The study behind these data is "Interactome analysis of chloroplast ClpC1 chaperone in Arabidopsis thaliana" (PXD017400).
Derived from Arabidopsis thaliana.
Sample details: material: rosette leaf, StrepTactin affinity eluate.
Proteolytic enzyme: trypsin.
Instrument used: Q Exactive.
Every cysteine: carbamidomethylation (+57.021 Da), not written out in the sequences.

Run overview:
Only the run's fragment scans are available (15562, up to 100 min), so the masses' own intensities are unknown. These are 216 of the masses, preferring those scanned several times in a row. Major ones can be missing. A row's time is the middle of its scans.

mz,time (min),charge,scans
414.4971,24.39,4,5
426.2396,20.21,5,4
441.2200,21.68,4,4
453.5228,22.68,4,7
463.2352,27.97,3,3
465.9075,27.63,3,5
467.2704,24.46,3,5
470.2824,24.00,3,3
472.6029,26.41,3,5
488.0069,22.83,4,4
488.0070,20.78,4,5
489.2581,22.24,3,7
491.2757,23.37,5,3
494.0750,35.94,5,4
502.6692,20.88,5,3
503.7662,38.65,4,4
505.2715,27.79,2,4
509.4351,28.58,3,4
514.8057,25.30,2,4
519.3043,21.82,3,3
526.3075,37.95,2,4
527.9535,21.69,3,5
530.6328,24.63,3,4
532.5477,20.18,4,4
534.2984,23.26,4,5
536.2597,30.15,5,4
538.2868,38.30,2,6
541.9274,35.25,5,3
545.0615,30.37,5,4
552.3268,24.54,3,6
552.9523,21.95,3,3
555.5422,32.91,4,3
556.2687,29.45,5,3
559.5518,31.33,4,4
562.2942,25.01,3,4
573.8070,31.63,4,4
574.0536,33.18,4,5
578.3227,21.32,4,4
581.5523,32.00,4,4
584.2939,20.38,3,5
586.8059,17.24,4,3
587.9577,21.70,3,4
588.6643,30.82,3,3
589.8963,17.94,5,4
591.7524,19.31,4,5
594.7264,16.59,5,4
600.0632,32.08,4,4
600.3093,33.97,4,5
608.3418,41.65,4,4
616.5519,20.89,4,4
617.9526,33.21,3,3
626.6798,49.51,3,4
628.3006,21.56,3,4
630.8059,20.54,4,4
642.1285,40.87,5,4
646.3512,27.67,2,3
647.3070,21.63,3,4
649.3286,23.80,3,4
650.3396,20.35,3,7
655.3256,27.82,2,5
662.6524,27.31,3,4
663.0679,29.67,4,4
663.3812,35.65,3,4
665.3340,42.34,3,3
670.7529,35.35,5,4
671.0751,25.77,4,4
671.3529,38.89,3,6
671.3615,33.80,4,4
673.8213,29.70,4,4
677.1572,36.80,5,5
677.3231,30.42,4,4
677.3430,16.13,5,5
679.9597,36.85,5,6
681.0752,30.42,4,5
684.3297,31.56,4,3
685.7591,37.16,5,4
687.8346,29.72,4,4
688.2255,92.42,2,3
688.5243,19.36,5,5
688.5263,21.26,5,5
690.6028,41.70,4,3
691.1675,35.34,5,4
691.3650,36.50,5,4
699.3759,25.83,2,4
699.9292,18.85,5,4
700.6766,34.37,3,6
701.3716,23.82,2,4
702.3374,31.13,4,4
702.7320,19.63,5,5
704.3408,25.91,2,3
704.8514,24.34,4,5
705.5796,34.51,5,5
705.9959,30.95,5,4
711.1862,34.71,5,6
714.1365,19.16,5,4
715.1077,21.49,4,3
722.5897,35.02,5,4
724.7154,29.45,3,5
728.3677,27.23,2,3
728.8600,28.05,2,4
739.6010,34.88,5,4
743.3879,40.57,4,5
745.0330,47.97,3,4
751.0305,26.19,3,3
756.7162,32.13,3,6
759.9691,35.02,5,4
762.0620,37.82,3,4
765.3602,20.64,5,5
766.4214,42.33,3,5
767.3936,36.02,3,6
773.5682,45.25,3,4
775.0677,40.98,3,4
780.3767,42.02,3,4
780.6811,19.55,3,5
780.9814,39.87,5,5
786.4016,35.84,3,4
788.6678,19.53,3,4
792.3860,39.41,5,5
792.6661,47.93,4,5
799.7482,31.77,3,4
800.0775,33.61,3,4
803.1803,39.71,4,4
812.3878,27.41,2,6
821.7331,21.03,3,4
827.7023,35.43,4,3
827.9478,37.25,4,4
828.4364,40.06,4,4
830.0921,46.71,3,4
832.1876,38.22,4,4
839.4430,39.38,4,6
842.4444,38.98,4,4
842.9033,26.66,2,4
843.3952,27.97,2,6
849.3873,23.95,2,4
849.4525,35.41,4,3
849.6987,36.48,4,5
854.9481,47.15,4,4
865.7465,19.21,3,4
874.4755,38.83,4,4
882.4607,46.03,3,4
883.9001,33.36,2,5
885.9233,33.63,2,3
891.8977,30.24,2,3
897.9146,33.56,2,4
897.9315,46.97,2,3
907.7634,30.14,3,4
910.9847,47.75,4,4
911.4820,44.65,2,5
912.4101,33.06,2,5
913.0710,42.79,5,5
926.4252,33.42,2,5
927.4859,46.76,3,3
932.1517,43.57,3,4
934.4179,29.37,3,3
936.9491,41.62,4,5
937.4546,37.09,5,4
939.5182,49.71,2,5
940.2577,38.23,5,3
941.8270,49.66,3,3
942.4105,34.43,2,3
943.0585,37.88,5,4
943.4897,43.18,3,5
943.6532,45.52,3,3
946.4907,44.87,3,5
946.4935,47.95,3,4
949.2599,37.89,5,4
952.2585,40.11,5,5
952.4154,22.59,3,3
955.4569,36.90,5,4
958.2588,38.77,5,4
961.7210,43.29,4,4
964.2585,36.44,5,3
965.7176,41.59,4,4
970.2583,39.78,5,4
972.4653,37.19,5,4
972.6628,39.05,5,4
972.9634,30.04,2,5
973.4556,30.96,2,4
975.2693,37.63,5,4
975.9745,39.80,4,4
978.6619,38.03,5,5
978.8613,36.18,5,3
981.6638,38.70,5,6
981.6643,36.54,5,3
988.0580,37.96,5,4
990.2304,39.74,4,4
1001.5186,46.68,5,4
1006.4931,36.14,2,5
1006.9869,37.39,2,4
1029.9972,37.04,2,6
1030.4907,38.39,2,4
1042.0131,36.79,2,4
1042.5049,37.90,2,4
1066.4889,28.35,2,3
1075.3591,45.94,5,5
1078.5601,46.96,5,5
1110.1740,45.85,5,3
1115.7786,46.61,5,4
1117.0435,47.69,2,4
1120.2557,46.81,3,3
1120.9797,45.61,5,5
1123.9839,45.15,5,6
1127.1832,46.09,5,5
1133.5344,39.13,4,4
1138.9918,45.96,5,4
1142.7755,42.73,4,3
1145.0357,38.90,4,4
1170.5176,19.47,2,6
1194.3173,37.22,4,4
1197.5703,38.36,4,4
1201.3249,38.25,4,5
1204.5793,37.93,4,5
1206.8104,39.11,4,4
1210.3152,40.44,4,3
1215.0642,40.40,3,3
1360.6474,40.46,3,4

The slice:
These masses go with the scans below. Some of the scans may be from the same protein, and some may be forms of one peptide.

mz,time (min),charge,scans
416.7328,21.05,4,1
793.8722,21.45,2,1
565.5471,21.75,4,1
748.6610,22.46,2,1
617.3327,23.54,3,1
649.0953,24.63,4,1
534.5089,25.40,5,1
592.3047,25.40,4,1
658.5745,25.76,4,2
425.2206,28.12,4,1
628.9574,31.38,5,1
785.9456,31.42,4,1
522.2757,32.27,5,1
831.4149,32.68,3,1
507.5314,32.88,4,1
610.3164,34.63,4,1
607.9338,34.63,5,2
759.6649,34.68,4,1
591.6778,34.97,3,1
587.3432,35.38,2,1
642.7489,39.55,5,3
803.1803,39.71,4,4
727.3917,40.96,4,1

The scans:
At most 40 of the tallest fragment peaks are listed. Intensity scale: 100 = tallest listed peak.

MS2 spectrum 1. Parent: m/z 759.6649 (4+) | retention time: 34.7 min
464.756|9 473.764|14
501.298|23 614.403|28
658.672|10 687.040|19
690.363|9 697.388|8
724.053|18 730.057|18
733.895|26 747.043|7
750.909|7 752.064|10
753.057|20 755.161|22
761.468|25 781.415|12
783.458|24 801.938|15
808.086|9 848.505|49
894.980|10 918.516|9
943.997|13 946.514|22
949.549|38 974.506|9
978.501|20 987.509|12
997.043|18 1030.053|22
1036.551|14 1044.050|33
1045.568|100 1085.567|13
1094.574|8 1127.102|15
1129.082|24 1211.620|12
Candidate peptides:
  NSSRPIKYPSEKRDVESLTSFLNLVR (90%)
Interpreted peaks: 614.40: y5, 761.47: y6, 848.51: y7, 949.55: y8, 997.04: y17^2, 1045.57: y18^2, 697.39: y18^3, 1127.10: y19^2, 783.46: b7, 946.51: b8, 473.76: b8^2, 944.00: b16^2, 987.51: b17^2, 658.67: b17^3, 1044.05: b18^2, 1094.57: b19^2, 730.06: b19^3, 1211.62: b21^2, 808.09: b21^3, 1036.55: y18-H2O^2, 464.76: b8-H2O^2, 978.50: b17-H2O^2, 1085.57: b19-H2O^2, 1129.08: b20-H2O^2, 918.52: a8, 755.16: prec-H2O^4

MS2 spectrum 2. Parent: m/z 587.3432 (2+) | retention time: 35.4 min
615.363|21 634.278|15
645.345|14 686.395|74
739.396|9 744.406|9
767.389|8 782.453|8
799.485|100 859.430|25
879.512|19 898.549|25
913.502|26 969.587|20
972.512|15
Candidate peptides:
  GFAVIANLVNR (99%)
Interpreted peaks: 615.36: y5, 686.40: y6, 799.49: y7, 898.55: y8, 969.59: y9, 782.45: y7-NH3

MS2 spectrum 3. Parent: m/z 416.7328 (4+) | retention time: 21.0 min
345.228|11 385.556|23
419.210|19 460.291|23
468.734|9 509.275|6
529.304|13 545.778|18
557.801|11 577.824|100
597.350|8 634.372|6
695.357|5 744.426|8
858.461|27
Candidate peptides:
  NAPNIPAKNFHALTR (99%)
Interpreted peaks: 460.29: y4, 597.35: y5, 744.43: y6, 858.46: y7, 529.30: y9^2, 577.82: y10^2, 385.56: y10^3, 634.37: y11^2

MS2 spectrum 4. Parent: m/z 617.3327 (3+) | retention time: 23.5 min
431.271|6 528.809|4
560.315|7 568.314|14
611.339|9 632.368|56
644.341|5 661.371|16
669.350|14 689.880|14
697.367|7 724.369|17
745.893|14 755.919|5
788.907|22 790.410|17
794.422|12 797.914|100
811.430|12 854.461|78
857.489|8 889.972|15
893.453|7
Candidate peptides:
  AALESDTRVLAYEAGRK (99%)
Interpreted peaks: 431.27: y4, 560.32: y5, 794.42: y7, 632.37: y11^2, 689.88: y12^2, 797.91: y14^2, 854.46: y15^2, 889.97: y16^2, 788.91: y14-H2O^2

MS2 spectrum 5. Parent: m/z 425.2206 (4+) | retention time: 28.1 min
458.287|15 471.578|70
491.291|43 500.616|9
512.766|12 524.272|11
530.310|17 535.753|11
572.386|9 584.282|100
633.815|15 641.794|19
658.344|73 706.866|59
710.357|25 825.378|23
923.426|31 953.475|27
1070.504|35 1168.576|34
Candidate peptides:
  AVDPFSKKDWYDVK (90%)
Interpreted peaks: 524.27: y4, 710.36: y5, 825.38: y6, 953.48: y7, 658.34: y10^2, 706.87: y11^2, 471.58: y11^3

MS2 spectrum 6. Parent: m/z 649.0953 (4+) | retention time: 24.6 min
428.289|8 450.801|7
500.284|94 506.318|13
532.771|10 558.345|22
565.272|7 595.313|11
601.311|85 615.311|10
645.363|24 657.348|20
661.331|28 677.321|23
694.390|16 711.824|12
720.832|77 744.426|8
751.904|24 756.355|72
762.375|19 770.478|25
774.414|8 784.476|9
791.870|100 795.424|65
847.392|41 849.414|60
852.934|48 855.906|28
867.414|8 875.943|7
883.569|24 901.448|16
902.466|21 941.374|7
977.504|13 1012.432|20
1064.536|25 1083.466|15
Candidate peptides:
  VKKITAELQAASSSDSKSFDPVER (99%)
Interpreted peaks: 500.28: y4, 615.31: y5, 762.38: y6, 849.41: y7, 977.50: y8, 1064.54: y9, 532.77: y9^2, 677.32: y12^2, 720.83: y13^2, 756.36: y14^2, 791.87: y15^2, 855.91: y16^2, 770.48: b7, 883.57: b8, 506.32: b9^2, 711.82: y13-H2O^2, 847.39: y16-NH3^2

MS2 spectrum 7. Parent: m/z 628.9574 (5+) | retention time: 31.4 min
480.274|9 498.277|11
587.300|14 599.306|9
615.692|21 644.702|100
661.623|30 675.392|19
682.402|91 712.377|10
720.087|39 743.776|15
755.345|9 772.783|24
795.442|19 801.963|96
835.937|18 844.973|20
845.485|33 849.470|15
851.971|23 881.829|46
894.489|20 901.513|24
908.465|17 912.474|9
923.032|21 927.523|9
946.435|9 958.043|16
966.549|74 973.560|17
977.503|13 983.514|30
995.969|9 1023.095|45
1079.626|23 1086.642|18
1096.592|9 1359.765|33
Candidate peptides:
  VIGVEPTESAILSGGKPGPHKIQGIGAGFVPK (90%)
Interpreted peaks: 675.39: y7, 845.49: y9, 973.56: y10, 1086.64: y11, 801.96: y16^2, 923.03: y19^2, 615.69: y19^3, 966.55: y20^2, 644.70: y20^3, 1023.10: y21^2, 682.40: y21^3, 1079.63: y22^2, 720.09: y22^3, 743.78: y23^3, 772.78: y24^3, 849.47: y26^3, 881.83: y27^3, 912.47: b9, 983.51: b10, 1096.59: b11, 958.04: y20-NH3^2, 480.27: b5-H2O, 599.31: internal PTESAI

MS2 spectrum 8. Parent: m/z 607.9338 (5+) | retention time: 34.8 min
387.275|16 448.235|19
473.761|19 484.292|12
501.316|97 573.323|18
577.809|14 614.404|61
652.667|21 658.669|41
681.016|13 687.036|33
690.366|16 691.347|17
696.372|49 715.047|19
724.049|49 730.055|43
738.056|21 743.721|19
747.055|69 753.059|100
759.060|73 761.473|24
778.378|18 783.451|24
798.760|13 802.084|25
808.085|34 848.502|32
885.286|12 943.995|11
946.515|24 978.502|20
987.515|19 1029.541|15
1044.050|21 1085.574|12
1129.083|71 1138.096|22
The same neutral mass as scan 1, in a different charge state and at about the same time. The peaks in common include scan 1's b17^2, b17^3, b18^2, b19^3, b21^3, y5, y6 and y7.
Candidate peptides:
  NSSRPIKYPSEKRDVESLTSFLNLVR (90%)
Interpreted peaks: 387.28: y3, 501.32: y4, 614.40: y5, 761.47: y6, 848.50: y7, 783.45: b7, 946.52: b8, 473.76: b8^2, 944.00: b16^2, 987.52: b17^2, 658.67: b17^3, 1044.05: b18^2, 696.37: b18^3, 730.06: b19^3, 1138.10: b20^2, 759.06: b20^3, 808.09: b21^3, 484.29: y4-NH3, 978.50: b17-H2O^2, 1085.57: b19-H2O^2, 1129.08: b20-H2O^2

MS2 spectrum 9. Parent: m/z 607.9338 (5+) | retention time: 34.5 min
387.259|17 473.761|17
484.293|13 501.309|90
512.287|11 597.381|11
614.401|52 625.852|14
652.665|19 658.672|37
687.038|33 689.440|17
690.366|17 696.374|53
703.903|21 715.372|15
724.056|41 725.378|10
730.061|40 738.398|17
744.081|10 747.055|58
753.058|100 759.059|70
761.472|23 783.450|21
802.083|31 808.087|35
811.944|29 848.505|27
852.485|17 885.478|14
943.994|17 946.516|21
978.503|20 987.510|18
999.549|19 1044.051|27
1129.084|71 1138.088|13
The same precursor as scan 8 and at about the same time. The peaks in common include that scan's b18^3, b19^3, b20^2, b20^3, b21^3, y5, y6 and y7.
Candidate peptides:
  NSSRPIKYPSEKRDVESLTSFLNLVR (90%)
Interpreted peaks: 614.40: y5, 761.47: y6, 848.51: y7, 783.45: b7, 946.52: b8, 473.76: b8^2, 943.99: b16^2, 987.51: b17^2, 658.67: b17^3, 1044.05: b18^2, 696.37: b18^3, 730.06: b19^3, 1138.09: b20^2, 759.06: b20^3, 808.09: b21^3, 484.29: y4-NH3, 597.38: y5-NH3, 738.40: y13-NH3^2, 978.50: b17-H2O^2, 1129.08: b20-H2O^2

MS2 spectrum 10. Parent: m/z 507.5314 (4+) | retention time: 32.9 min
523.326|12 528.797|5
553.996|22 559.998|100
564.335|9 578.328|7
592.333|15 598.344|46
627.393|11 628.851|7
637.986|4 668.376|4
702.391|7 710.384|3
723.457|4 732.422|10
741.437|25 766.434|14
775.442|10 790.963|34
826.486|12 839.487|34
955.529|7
Candidate peptides:
  SFDPVERIKEGFVTFKK (90%)
Interpreted peaks: 523.33: y4, 826.49: y7, 955.53: y8, 741.44: y12^2, 790.96: y13^2, 839.49: y14^2, 560.00: y14^3, 598.34: y15^3, 732.42: y12-H2O^2, 723.46: internal PVERIK

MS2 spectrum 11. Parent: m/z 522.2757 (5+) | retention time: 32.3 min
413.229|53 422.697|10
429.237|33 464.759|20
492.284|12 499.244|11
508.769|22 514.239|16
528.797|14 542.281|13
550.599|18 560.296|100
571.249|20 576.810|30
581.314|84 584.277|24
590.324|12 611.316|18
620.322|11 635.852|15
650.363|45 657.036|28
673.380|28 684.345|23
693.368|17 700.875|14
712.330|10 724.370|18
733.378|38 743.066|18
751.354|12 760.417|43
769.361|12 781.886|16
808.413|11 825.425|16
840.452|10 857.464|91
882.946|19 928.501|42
Candidate peptides:
  AVDPFSKKDWYDVKAPSIFTHR (90%)
Interpreted peaks: 413.23: y3, 560.30: y4, 673.38: y5, 760.42: y6, 857.46: y7, 429.24: y7^2, 928.50: y8, 464.76: y8^2, 528.80: y9^2, 635.85: y11^2, 693.37: y17^3, 542.28: y4-H2O, 840.45: y7-NH3

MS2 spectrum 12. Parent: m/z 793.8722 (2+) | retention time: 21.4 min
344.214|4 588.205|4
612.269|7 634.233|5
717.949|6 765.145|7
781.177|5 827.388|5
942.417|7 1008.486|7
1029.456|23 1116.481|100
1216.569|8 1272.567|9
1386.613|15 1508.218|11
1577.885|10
Candidate peptides:
  LSGGGVSSDDSYVSTR (90%)
Interpreted peaks: 827.39: y7, 942.42: y8, 1029.46: y9, 1116.48: y10, 1272.57: y12, 1386.61: y14

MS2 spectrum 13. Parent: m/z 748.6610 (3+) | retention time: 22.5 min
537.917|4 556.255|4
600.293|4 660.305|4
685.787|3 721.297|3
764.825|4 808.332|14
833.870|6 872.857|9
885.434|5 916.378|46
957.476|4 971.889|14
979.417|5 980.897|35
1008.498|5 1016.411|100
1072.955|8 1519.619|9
Candidate peptides:
  VLAESESSAFEDQCGR[Methyl]CER (50%)
  VLAESESSAFEDQCGRCE[Methyl]R (20%)
  VLAESESSAFE[Methyl]DQCGRCER (5%)
  VLAESESSAFEDQCGRCER[Methyl] (5%)
Interpreted peaks (best match): 979.42: y7, 685.79: y10^2, 721.30: y11^2, 764.83: y12^2, 808.33: y13^2, 872.86: y14^2, 916.38: y15^2, 980.90: y16^2, 1016.41: y17^2, 1072.96: y18^2, 971.89: y16-H2O^2

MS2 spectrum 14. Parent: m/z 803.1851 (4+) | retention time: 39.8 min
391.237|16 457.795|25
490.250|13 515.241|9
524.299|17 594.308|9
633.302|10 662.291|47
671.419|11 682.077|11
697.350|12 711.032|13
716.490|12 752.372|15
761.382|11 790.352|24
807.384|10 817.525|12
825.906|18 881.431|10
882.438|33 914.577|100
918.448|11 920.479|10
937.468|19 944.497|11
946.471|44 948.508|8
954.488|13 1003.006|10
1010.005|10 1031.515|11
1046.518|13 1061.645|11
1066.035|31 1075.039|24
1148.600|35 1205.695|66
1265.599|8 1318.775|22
Candidate peptides:
  FRADGDQKEFAKQELQLGSFPTILVFPK (99%)
Interpreted peaks: 391.24: y3, 817.53: y7, 914.58: y8, 457.80: y8^2, 1061.65: y9, 1205.70: y11, 1318.78: y12, 490.25: b4, 662.29: b6, 790.35: b7, 918.45: b8, 1265.60: b11, 633.30: b11^2, 697.35: b12^2, 761.38: b13^2, 825.91: b14^2, 882.44: b15^2, 946.47: b16^2, 1003.01: b17^2, 1031.52: b18^2, 1075.04: b19^2, 515.24: b9-H2O^2, 752.37: b13-H2O^2, 937.47: b16-H2O^2, 1066.04: b19-H2O^2, 671.42: internal PTILVF

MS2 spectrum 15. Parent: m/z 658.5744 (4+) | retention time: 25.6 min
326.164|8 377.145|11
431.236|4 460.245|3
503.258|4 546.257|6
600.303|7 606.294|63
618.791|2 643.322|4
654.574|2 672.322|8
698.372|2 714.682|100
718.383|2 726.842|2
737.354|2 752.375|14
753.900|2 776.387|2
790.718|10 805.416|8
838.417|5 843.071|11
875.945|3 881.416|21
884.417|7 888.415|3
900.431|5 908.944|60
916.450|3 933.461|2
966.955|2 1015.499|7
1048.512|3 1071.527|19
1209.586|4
Candidate peptides:
  NFDIPIDPRKEEEDQSSKDNVR (90%)
Interpreted peaks: 503.26: y4, 718.38: y6, 805.42: y7, 933.46: y8, 1048.51: y9, 908.94: y15^2, 606.29: y15^3, 1071.53: y18^2, 714.68: y18^3, 752.38: y19^3, 790.72: y20^3, 377.15: b3, 916.45: y8-NH3, 900.43: y15-NH3^2

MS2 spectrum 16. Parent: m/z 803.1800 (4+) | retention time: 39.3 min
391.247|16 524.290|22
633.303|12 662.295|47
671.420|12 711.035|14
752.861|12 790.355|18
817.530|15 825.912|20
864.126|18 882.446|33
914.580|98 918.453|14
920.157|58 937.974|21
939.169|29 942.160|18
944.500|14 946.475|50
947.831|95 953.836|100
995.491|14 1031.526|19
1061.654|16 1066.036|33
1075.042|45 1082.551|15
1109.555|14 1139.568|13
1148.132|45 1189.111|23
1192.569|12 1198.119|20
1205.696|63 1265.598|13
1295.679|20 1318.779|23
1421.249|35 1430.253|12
The same precursor as scan 14. Recurring here: scan 14's b16^2, b18^2, b19^2, y7, y8, y9, y11 and y12.
Candidate peptides:
  FRADGDQKEFAKQELQLGSFPTILVFPK (90%)
Interpreted peaks: 817.53: y7, 914.58: y8, 1061.65: y9, 1205.70: y11, 1318.78: y12, 662.30: b6, 790.36: b7, 918.45: b8, 1265.60: b11, 633.30: b11^2, 825.91: b14^2, 882.45: b15^2, 946.48: b16^2, 1031.53: b18^2, 1075.04: b19^2, 752.86: b13-NH3^2, 937.97: b16-NH3^2, 1066.04: b19-H2O^2, 1139.57: b20-H2O^2, 1295.68: b23-NH3^2, 671.42: internal PTILVF

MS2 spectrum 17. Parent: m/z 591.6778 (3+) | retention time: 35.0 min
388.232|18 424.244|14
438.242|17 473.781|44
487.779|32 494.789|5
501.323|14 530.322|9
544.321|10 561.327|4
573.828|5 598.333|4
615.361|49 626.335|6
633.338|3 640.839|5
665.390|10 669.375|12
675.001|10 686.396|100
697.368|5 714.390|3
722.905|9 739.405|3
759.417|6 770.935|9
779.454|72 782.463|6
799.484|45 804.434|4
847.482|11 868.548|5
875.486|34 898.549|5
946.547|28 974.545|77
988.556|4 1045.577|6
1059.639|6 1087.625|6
Against scan 2, the neutral mass is about 599.34 Da heavier. The peaks in common include that scan's y5, y6, y7 and y8.
Candidate peptides:
  SKLDRGFAVIANLVNR (99%)
Interpreted peaks: 388.23: y3, 501.32: y4, 615.36: y5, 686.40: y6, 799.48: y7, 898.55: y8, 665.39: y12^2, 722.91: y13^2, 779.45: y14^2, 804.43: b7, 875.49: b8, 438.24: b8^2, 974.55: b9, 487.78: b9^2, 1087.63: b10, 544.32: b10^2, 598.33: y5-NH3, 669.38: y6-NH3, 782.46: y7-NH3, 714.39: y13-NH3^2, 770.94: y14-NH3^2, 847.48: a8, 946.55: a9, 1059.64: a10

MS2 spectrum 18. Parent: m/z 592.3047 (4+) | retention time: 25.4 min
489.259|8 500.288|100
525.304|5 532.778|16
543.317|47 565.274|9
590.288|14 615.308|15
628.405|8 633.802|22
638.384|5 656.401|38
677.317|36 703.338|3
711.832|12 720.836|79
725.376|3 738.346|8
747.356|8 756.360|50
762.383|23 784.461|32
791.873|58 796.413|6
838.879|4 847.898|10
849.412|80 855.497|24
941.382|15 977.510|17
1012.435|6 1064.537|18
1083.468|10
Against scan 6, the neutral mass is about 227.16 Da lighter. Recurring here: that scan's y7, y8, y9, y9^2, y12^2, y13^2, y14^2 and y15^2. Shifted by that mass: that scan's b7 to 543.32 (b5 here), b8 to 656.40 (b6 here).
Candidate peptides:
  KITAELQAASSSDSKSFDPVER (99%)
Interpreted peaks: 500.29: y4, 615.31: y5, 762.38: y6, 849.41: y7, 977.51: y8, 489.26: y8^2, 1064.54: y9, 532.78: y9^2, 590.29: y10^2, 633.80: y11^2, 677.32: y12^2, 720.84: y13^2, 756.36: y14^2, 791.87: y15^2, 543.32: b5, 656.40: b6, 784.46: b7, 855.50: b8, 711.83: y13-H2O^2, 747.36: y14-H2O^2, 525.30: b5-H2O, 638.38: b6-H2O, 628.41: a6

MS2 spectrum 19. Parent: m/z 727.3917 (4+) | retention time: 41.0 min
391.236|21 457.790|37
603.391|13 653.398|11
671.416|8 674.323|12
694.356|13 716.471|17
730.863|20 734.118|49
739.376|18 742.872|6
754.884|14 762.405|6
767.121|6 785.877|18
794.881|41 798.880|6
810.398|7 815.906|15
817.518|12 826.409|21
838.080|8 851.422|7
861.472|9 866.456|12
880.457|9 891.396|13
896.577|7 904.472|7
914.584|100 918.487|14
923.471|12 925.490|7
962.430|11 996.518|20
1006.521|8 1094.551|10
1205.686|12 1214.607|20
Against scan 16, this peptide measures about 303.15 Da lighter. Recurring here: that scan's y7, y8 and y11. Moved by the same mass, divided by the ion's charge: that scan's b11 to 962.43 (b9 here), b14^2 to 674.32 (b12^2 here), b15^2 to 730.86 (b13^2 here), b16^2 to 794.88 (b14^2 here), b19^2 to 923.47 (b17^2 here).
Candidate peptides:
  ADGDQKEFAKQELQLGSFPTILVFPK (90%)
Interpreted peaks: 391.24: y3, 603.39: y5, 716.47: y6, 817.52: y7, 914.58: y8, 457.79: y8^2, 1205.69: y11, 891.40: b8, 962.43: b9, 674.32: b12^2, 730.86: b13^2, 794.88: b14^2, 851.42: b15^2, 923.47: b17^2, 896.58: y8-H2O, 785.88: b14-H2O^2, 671.42: internal PTILVF

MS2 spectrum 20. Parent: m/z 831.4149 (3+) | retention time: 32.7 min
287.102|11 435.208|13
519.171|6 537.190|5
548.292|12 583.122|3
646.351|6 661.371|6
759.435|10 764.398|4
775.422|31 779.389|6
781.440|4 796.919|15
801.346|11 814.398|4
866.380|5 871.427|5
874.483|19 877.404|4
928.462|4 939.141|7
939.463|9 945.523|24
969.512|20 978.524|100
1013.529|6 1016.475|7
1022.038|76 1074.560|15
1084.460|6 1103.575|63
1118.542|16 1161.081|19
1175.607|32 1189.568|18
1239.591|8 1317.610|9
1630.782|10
Candidate peptides:
  NGDYSPSRLQAQTEAVNLLCGAK (99%)
Interpreted peaks: 435.21: y4, 548.29: y5, 661.37: y6, 775.42: y7, 874.48: y8, 945.52: y9, 1074.56: y10, 1175.61: y11, 978.52: y18^2, 1022.04: y19^2, 1103.58: y20^2, 1161.08: y21^2, 287.10: b3, 537.19: b5, 1118.54: b10, 1189.57: b11, 1317.61: b12, 969.51: y18-H2O^2, 1013.53: y19-NH3^2

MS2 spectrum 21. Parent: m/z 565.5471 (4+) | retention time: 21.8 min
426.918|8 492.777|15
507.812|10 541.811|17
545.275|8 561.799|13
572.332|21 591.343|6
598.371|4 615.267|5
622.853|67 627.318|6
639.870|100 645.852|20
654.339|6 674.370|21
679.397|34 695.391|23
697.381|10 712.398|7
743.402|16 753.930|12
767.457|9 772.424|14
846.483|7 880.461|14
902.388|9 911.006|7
Candidate peptides:
  NGKAEDTGELTEKEIIRAER (90%)
Interpreted peaks: 507.81: y8^2, 572.33: y9^2, 622.85: y10^2, 679.40: y11^2, 772.42: y13^2, 880.46: y15^2, 615.27: b6, 902.39: b9

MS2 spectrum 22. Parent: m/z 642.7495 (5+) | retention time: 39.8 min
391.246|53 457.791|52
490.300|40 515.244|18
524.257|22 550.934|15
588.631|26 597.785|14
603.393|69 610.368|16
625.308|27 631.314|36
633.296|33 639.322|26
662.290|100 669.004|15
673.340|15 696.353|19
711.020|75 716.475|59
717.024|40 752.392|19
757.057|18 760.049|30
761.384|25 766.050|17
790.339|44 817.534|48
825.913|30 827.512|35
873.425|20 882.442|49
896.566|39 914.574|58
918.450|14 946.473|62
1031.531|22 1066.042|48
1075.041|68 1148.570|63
The same neutral mass as scan 14, in a different charge state and at about the same time. The peaks in common include scan 14's b14^2, b15^2, b16^2, b18^2, b19^2, y7, y8 and y8^2.
Candidate peptides:
  FRADGDQKEFAKQELQLGSFPTILVFPK (99%)
Interpreted peaks: 490.30: y4, 603.39: y5, 716.48: y6, 817.53: y7, 914.57: y8, 457.79: y8^2, 662.29: b6, 790.34: b7, 918.45: b8, 597.79: b10^2, 633.30: b11^2, 761.38: b13^2, 825.91: b14^2, 550.93: b14^3, 882.44: b15^2, 588.63: b15^3, 946.47: b16^2, 631.31: b16^3, 669.00: b17^3, 1031.53: b18^2, 1075.04: b19^2, 717.02: b19^3, 1148.57: b20^2, 766.05: b20^3, 896.57: y8-H2O, 515.24: b9-H2O^2, 873.43: b15-H2O^2, 1066.04: b19-H2O^2

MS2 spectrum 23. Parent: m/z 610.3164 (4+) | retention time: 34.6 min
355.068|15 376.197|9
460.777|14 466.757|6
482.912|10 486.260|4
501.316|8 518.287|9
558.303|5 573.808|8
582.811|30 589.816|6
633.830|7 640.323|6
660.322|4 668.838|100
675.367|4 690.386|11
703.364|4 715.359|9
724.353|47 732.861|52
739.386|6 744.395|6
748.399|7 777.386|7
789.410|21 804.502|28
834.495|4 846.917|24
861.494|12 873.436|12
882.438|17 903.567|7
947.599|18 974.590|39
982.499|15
Candidate peptides:
  VFEVSLADLQGDEDNAYRKIR (99%)
Interpreted peaks: 460.78: y7^2, 518.29: y8^2, 582.81: y9^2, 640.32: y10^2, 668.84: y11^2, 732.86: y12^2, 789.41: y13^2, 846.92: y14^2, 882.44: y15^2, 982.50: y17^2, 675.37: b6, 573.81: y9-H2O^2, 660.32: y11-NH3^2, 724.35: y12-NH3^2, 873.44: y15-H2O^2

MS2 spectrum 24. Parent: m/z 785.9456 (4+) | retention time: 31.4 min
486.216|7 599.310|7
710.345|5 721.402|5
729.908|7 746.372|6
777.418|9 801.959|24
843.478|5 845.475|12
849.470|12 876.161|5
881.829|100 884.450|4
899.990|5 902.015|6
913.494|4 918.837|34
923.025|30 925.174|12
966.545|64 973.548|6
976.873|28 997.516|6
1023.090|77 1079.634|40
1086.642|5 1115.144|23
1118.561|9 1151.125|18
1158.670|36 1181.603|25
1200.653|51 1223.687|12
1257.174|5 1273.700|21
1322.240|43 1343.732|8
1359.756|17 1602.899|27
Same neutral mass as scan 7, at another charge and at about the same time. Shared peaks include scan 7's y11, y16^2, y19^2, y20^2, y21^2, y22^2, y26^3 and y27^3.
Candidate peptides:
  VIGVEPTESAILSGGKPGPHKIQGIGAGFVPK (90%)
Interpreted peaks: 845.48: y9, 973.55: y10, 1086.64: y11, 1602.90: y16, 801.96: y16^2, 923.03: y19^2, 966.55: y20^2, 1023.09: y21^2, 1079.63: y22^2, 1115.14: y23^2, 1158.67: y24^2, 1273.70: y26^2, 849.47: y26^3, 1322.24: y27^2, 881.83: y27^3, 976.87: y30^3

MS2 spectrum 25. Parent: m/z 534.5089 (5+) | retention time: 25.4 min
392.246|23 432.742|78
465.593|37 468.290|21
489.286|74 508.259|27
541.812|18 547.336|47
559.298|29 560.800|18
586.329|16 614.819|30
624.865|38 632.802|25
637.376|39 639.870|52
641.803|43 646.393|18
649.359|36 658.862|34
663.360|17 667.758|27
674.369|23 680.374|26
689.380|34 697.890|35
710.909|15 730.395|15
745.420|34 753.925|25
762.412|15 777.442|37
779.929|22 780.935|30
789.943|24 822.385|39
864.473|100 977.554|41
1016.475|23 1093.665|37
Candidate peptides:
  KPELKVIGVEPTESAILSGGKPGPHK (90%)
Interpreted peaks: 777.44: y8, 864.47: y9, 432.74: y9^2, 977.55: y10, 489.29: y10^2, 624.87: y13^2, 689.38: y14^2, 468.29: b4, 1093.67: b10, 547.34: b10^2, 646.39: b12^2, 710.91: b13^2, 789.94: b15^2, 680.37: y14-H2O^2, 779.93: y16-NH3^2, 637.38: b12-H2O^2, 745.42: b14-H2O^2, 780.94: b15-H2O^2

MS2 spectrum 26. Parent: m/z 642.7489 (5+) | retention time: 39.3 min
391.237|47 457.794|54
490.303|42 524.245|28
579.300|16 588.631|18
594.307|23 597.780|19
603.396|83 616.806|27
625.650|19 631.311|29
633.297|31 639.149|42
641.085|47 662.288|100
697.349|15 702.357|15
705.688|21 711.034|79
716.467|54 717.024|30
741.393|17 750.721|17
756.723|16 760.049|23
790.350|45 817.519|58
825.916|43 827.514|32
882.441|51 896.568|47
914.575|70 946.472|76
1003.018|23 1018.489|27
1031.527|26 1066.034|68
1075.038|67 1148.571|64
Same precursor as scan 22. Recurring here: scan 22's b19^3, b20^2, y4, y5, y6, y7, y8 and y8^2.
Candidate peptides:
  FRADGDQKEFAKQELQLGSFPTILVFPK (99%)
Interpreted peaks: 391.24: y3, 490.30: y4, 603.40: y5, 716.47: y6, 817.52: y7, 914.58: y8, 457.79: y8^2, 662.29: b6, 790.35: b7, 524.25: b9^2, 597.78: b10^2, 633.30: b11^2, 697.35: b12^2, 882.44: b15^2, 588.63: b15^3, 946.47: b16^2, 631.31: b16^3, 1003.02: b17^2, 1031.53: b18^2, 1075.04: b19^2, 717.02: b19^3, 1148.57: b20^2, 896.57: y8-H2O, 1066.03: b19-H2O^2, 639.15: prec-H2O^5

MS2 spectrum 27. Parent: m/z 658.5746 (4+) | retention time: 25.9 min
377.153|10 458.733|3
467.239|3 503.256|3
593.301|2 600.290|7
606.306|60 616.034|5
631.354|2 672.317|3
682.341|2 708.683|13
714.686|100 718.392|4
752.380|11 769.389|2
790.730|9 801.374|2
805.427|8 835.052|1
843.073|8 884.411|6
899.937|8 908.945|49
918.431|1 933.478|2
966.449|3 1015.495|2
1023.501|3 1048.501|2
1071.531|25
The same precursor as scan 15 and at about the same time. Recurring here: scan 15's y8, y9, y15^2, y15^3, y18^2, y18^3, y19^3 and y20^3.
Candidate peptides:
  NFDIPIDPRKEEEDQSSKDNVR (99%)
Interpreted peaks: 503.26: y4, 631.35: y5, 718.39: y6, 805.43: y7, 933.48: y8, 467.24: y8^2, 1048.50: y9, 908.95: y15^2, 606.31: y15^3, 966.45: y16^2, 682.34: y17^3, 1071.53: y18^2, 714.69: y18^3, 752.38: y19^3, 790.73: y20^3, 458.73: y8-NH3^2, 899.94: y15-H2O^2, 769.39: internal PRKEEE

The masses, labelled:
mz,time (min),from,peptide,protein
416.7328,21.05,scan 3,NAPNIPAKNFHALTR,At5g58330
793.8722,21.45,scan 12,LSGGGVSSDDSYVSTR,hypothetical protein (A0A7G2F7N6)
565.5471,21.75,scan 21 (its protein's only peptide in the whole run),NGKAEDTGELTEKEIIRAER,MET1 (rests on one peptide)
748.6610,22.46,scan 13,VLAESESSAFEDQCGR[Methyl]CER (site uncertain),BCA2
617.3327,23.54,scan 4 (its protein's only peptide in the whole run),AALESDTRVLAYEAGRK,MOD1 (rests on one peptide)
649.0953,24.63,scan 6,VKKITAELQAASSSDSKSFDPVER,BCA2
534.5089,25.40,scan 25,KPELKVIGVEPTESAILSGGKPGPHK,OASB
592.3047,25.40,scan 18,KITAELQAASSSDSKSFDPVER,BCA2
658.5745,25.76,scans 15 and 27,NFDIPIDPRKEEEDQSSKDNVR,hypothetical protein (A0A7G2F7N6)
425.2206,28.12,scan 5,AVDPFSKKDWYDVK,RPS3AA (or a close relative)
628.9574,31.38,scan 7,VIGVEPTESAILSGGKPGPHKIQGIGAGFVPK,OASB
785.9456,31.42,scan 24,VIGVEPTESAILSGGKPGPHKIQGIGAGFVPK,OASB
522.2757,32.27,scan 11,AVDPFSKKDWYDVKAPSIFTHR,RPS3AA
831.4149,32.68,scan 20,NGDYSPSRLQAQTEAVNLLCGAK,RPN10
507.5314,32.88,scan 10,SFDPVERIKEGFVTFKK,BCA2
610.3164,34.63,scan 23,VFEVSLADLQGDEDNAYRKIR,RPS3AA
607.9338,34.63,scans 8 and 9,NSSRPIKYPSEKRDVESLTSFLNLVR,APR1
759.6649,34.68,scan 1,NSSRPIKYPSEKRDVESLTSFLNLVR,APR1
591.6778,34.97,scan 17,SKLDRGFAVIANLVNR,hypothetical protein (A0A7G2F7N6)
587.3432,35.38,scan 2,GFAVIANLVNR,hypothetical protein (A0A7G2F7N6)
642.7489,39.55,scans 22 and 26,FRADGDQKEFAKQELQLGSFPTILVFPK,APR1
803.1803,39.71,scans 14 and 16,FRADGDQKEFAKQELQLGSFPTILVFPK,APR1
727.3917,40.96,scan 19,ADGDQKEFAKQELQLGSFPTILVFPK,APR1

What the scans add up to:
- Scans 1, 8, 9, 14, 16, 19, 22 and 26: 3 peptides of 5'-adenylylsulfate reductase 1, chloroplastic (APR1, P92979). These scans cover residues 412-465 of its 465 residues.
- Scans 2, 12, 15, 17 and 27: 4 peptides of hypothetical protein (At5g14970, A0A7G2F7N6). These scans cover residues 54-69, 71-86 and 160-181 of its 355 residues.
- Scans 5, 11 and 23: 3 peptides of Small ribosomal subunit protein eS1z (RPS3AA, Q9CAV0). These scans cover residues 20-41 and 65-85 of its 262 residues. 1 of the peptides could also come from a close relative.
- Scans 6, 10, 13 and 18: 4 peptides of Beta carbonic anhydrase 2, chloroplastic (BCA2, P42737). These scans cover residues 103-136 and 259-277 of its 331 residues.
- Scans 7, 24 and 25: 2 peptides of Cysteine synthase, chloroplastic/chromoplastic (OASB, P47999). These scans cover residues 267-303 of its 392 residues.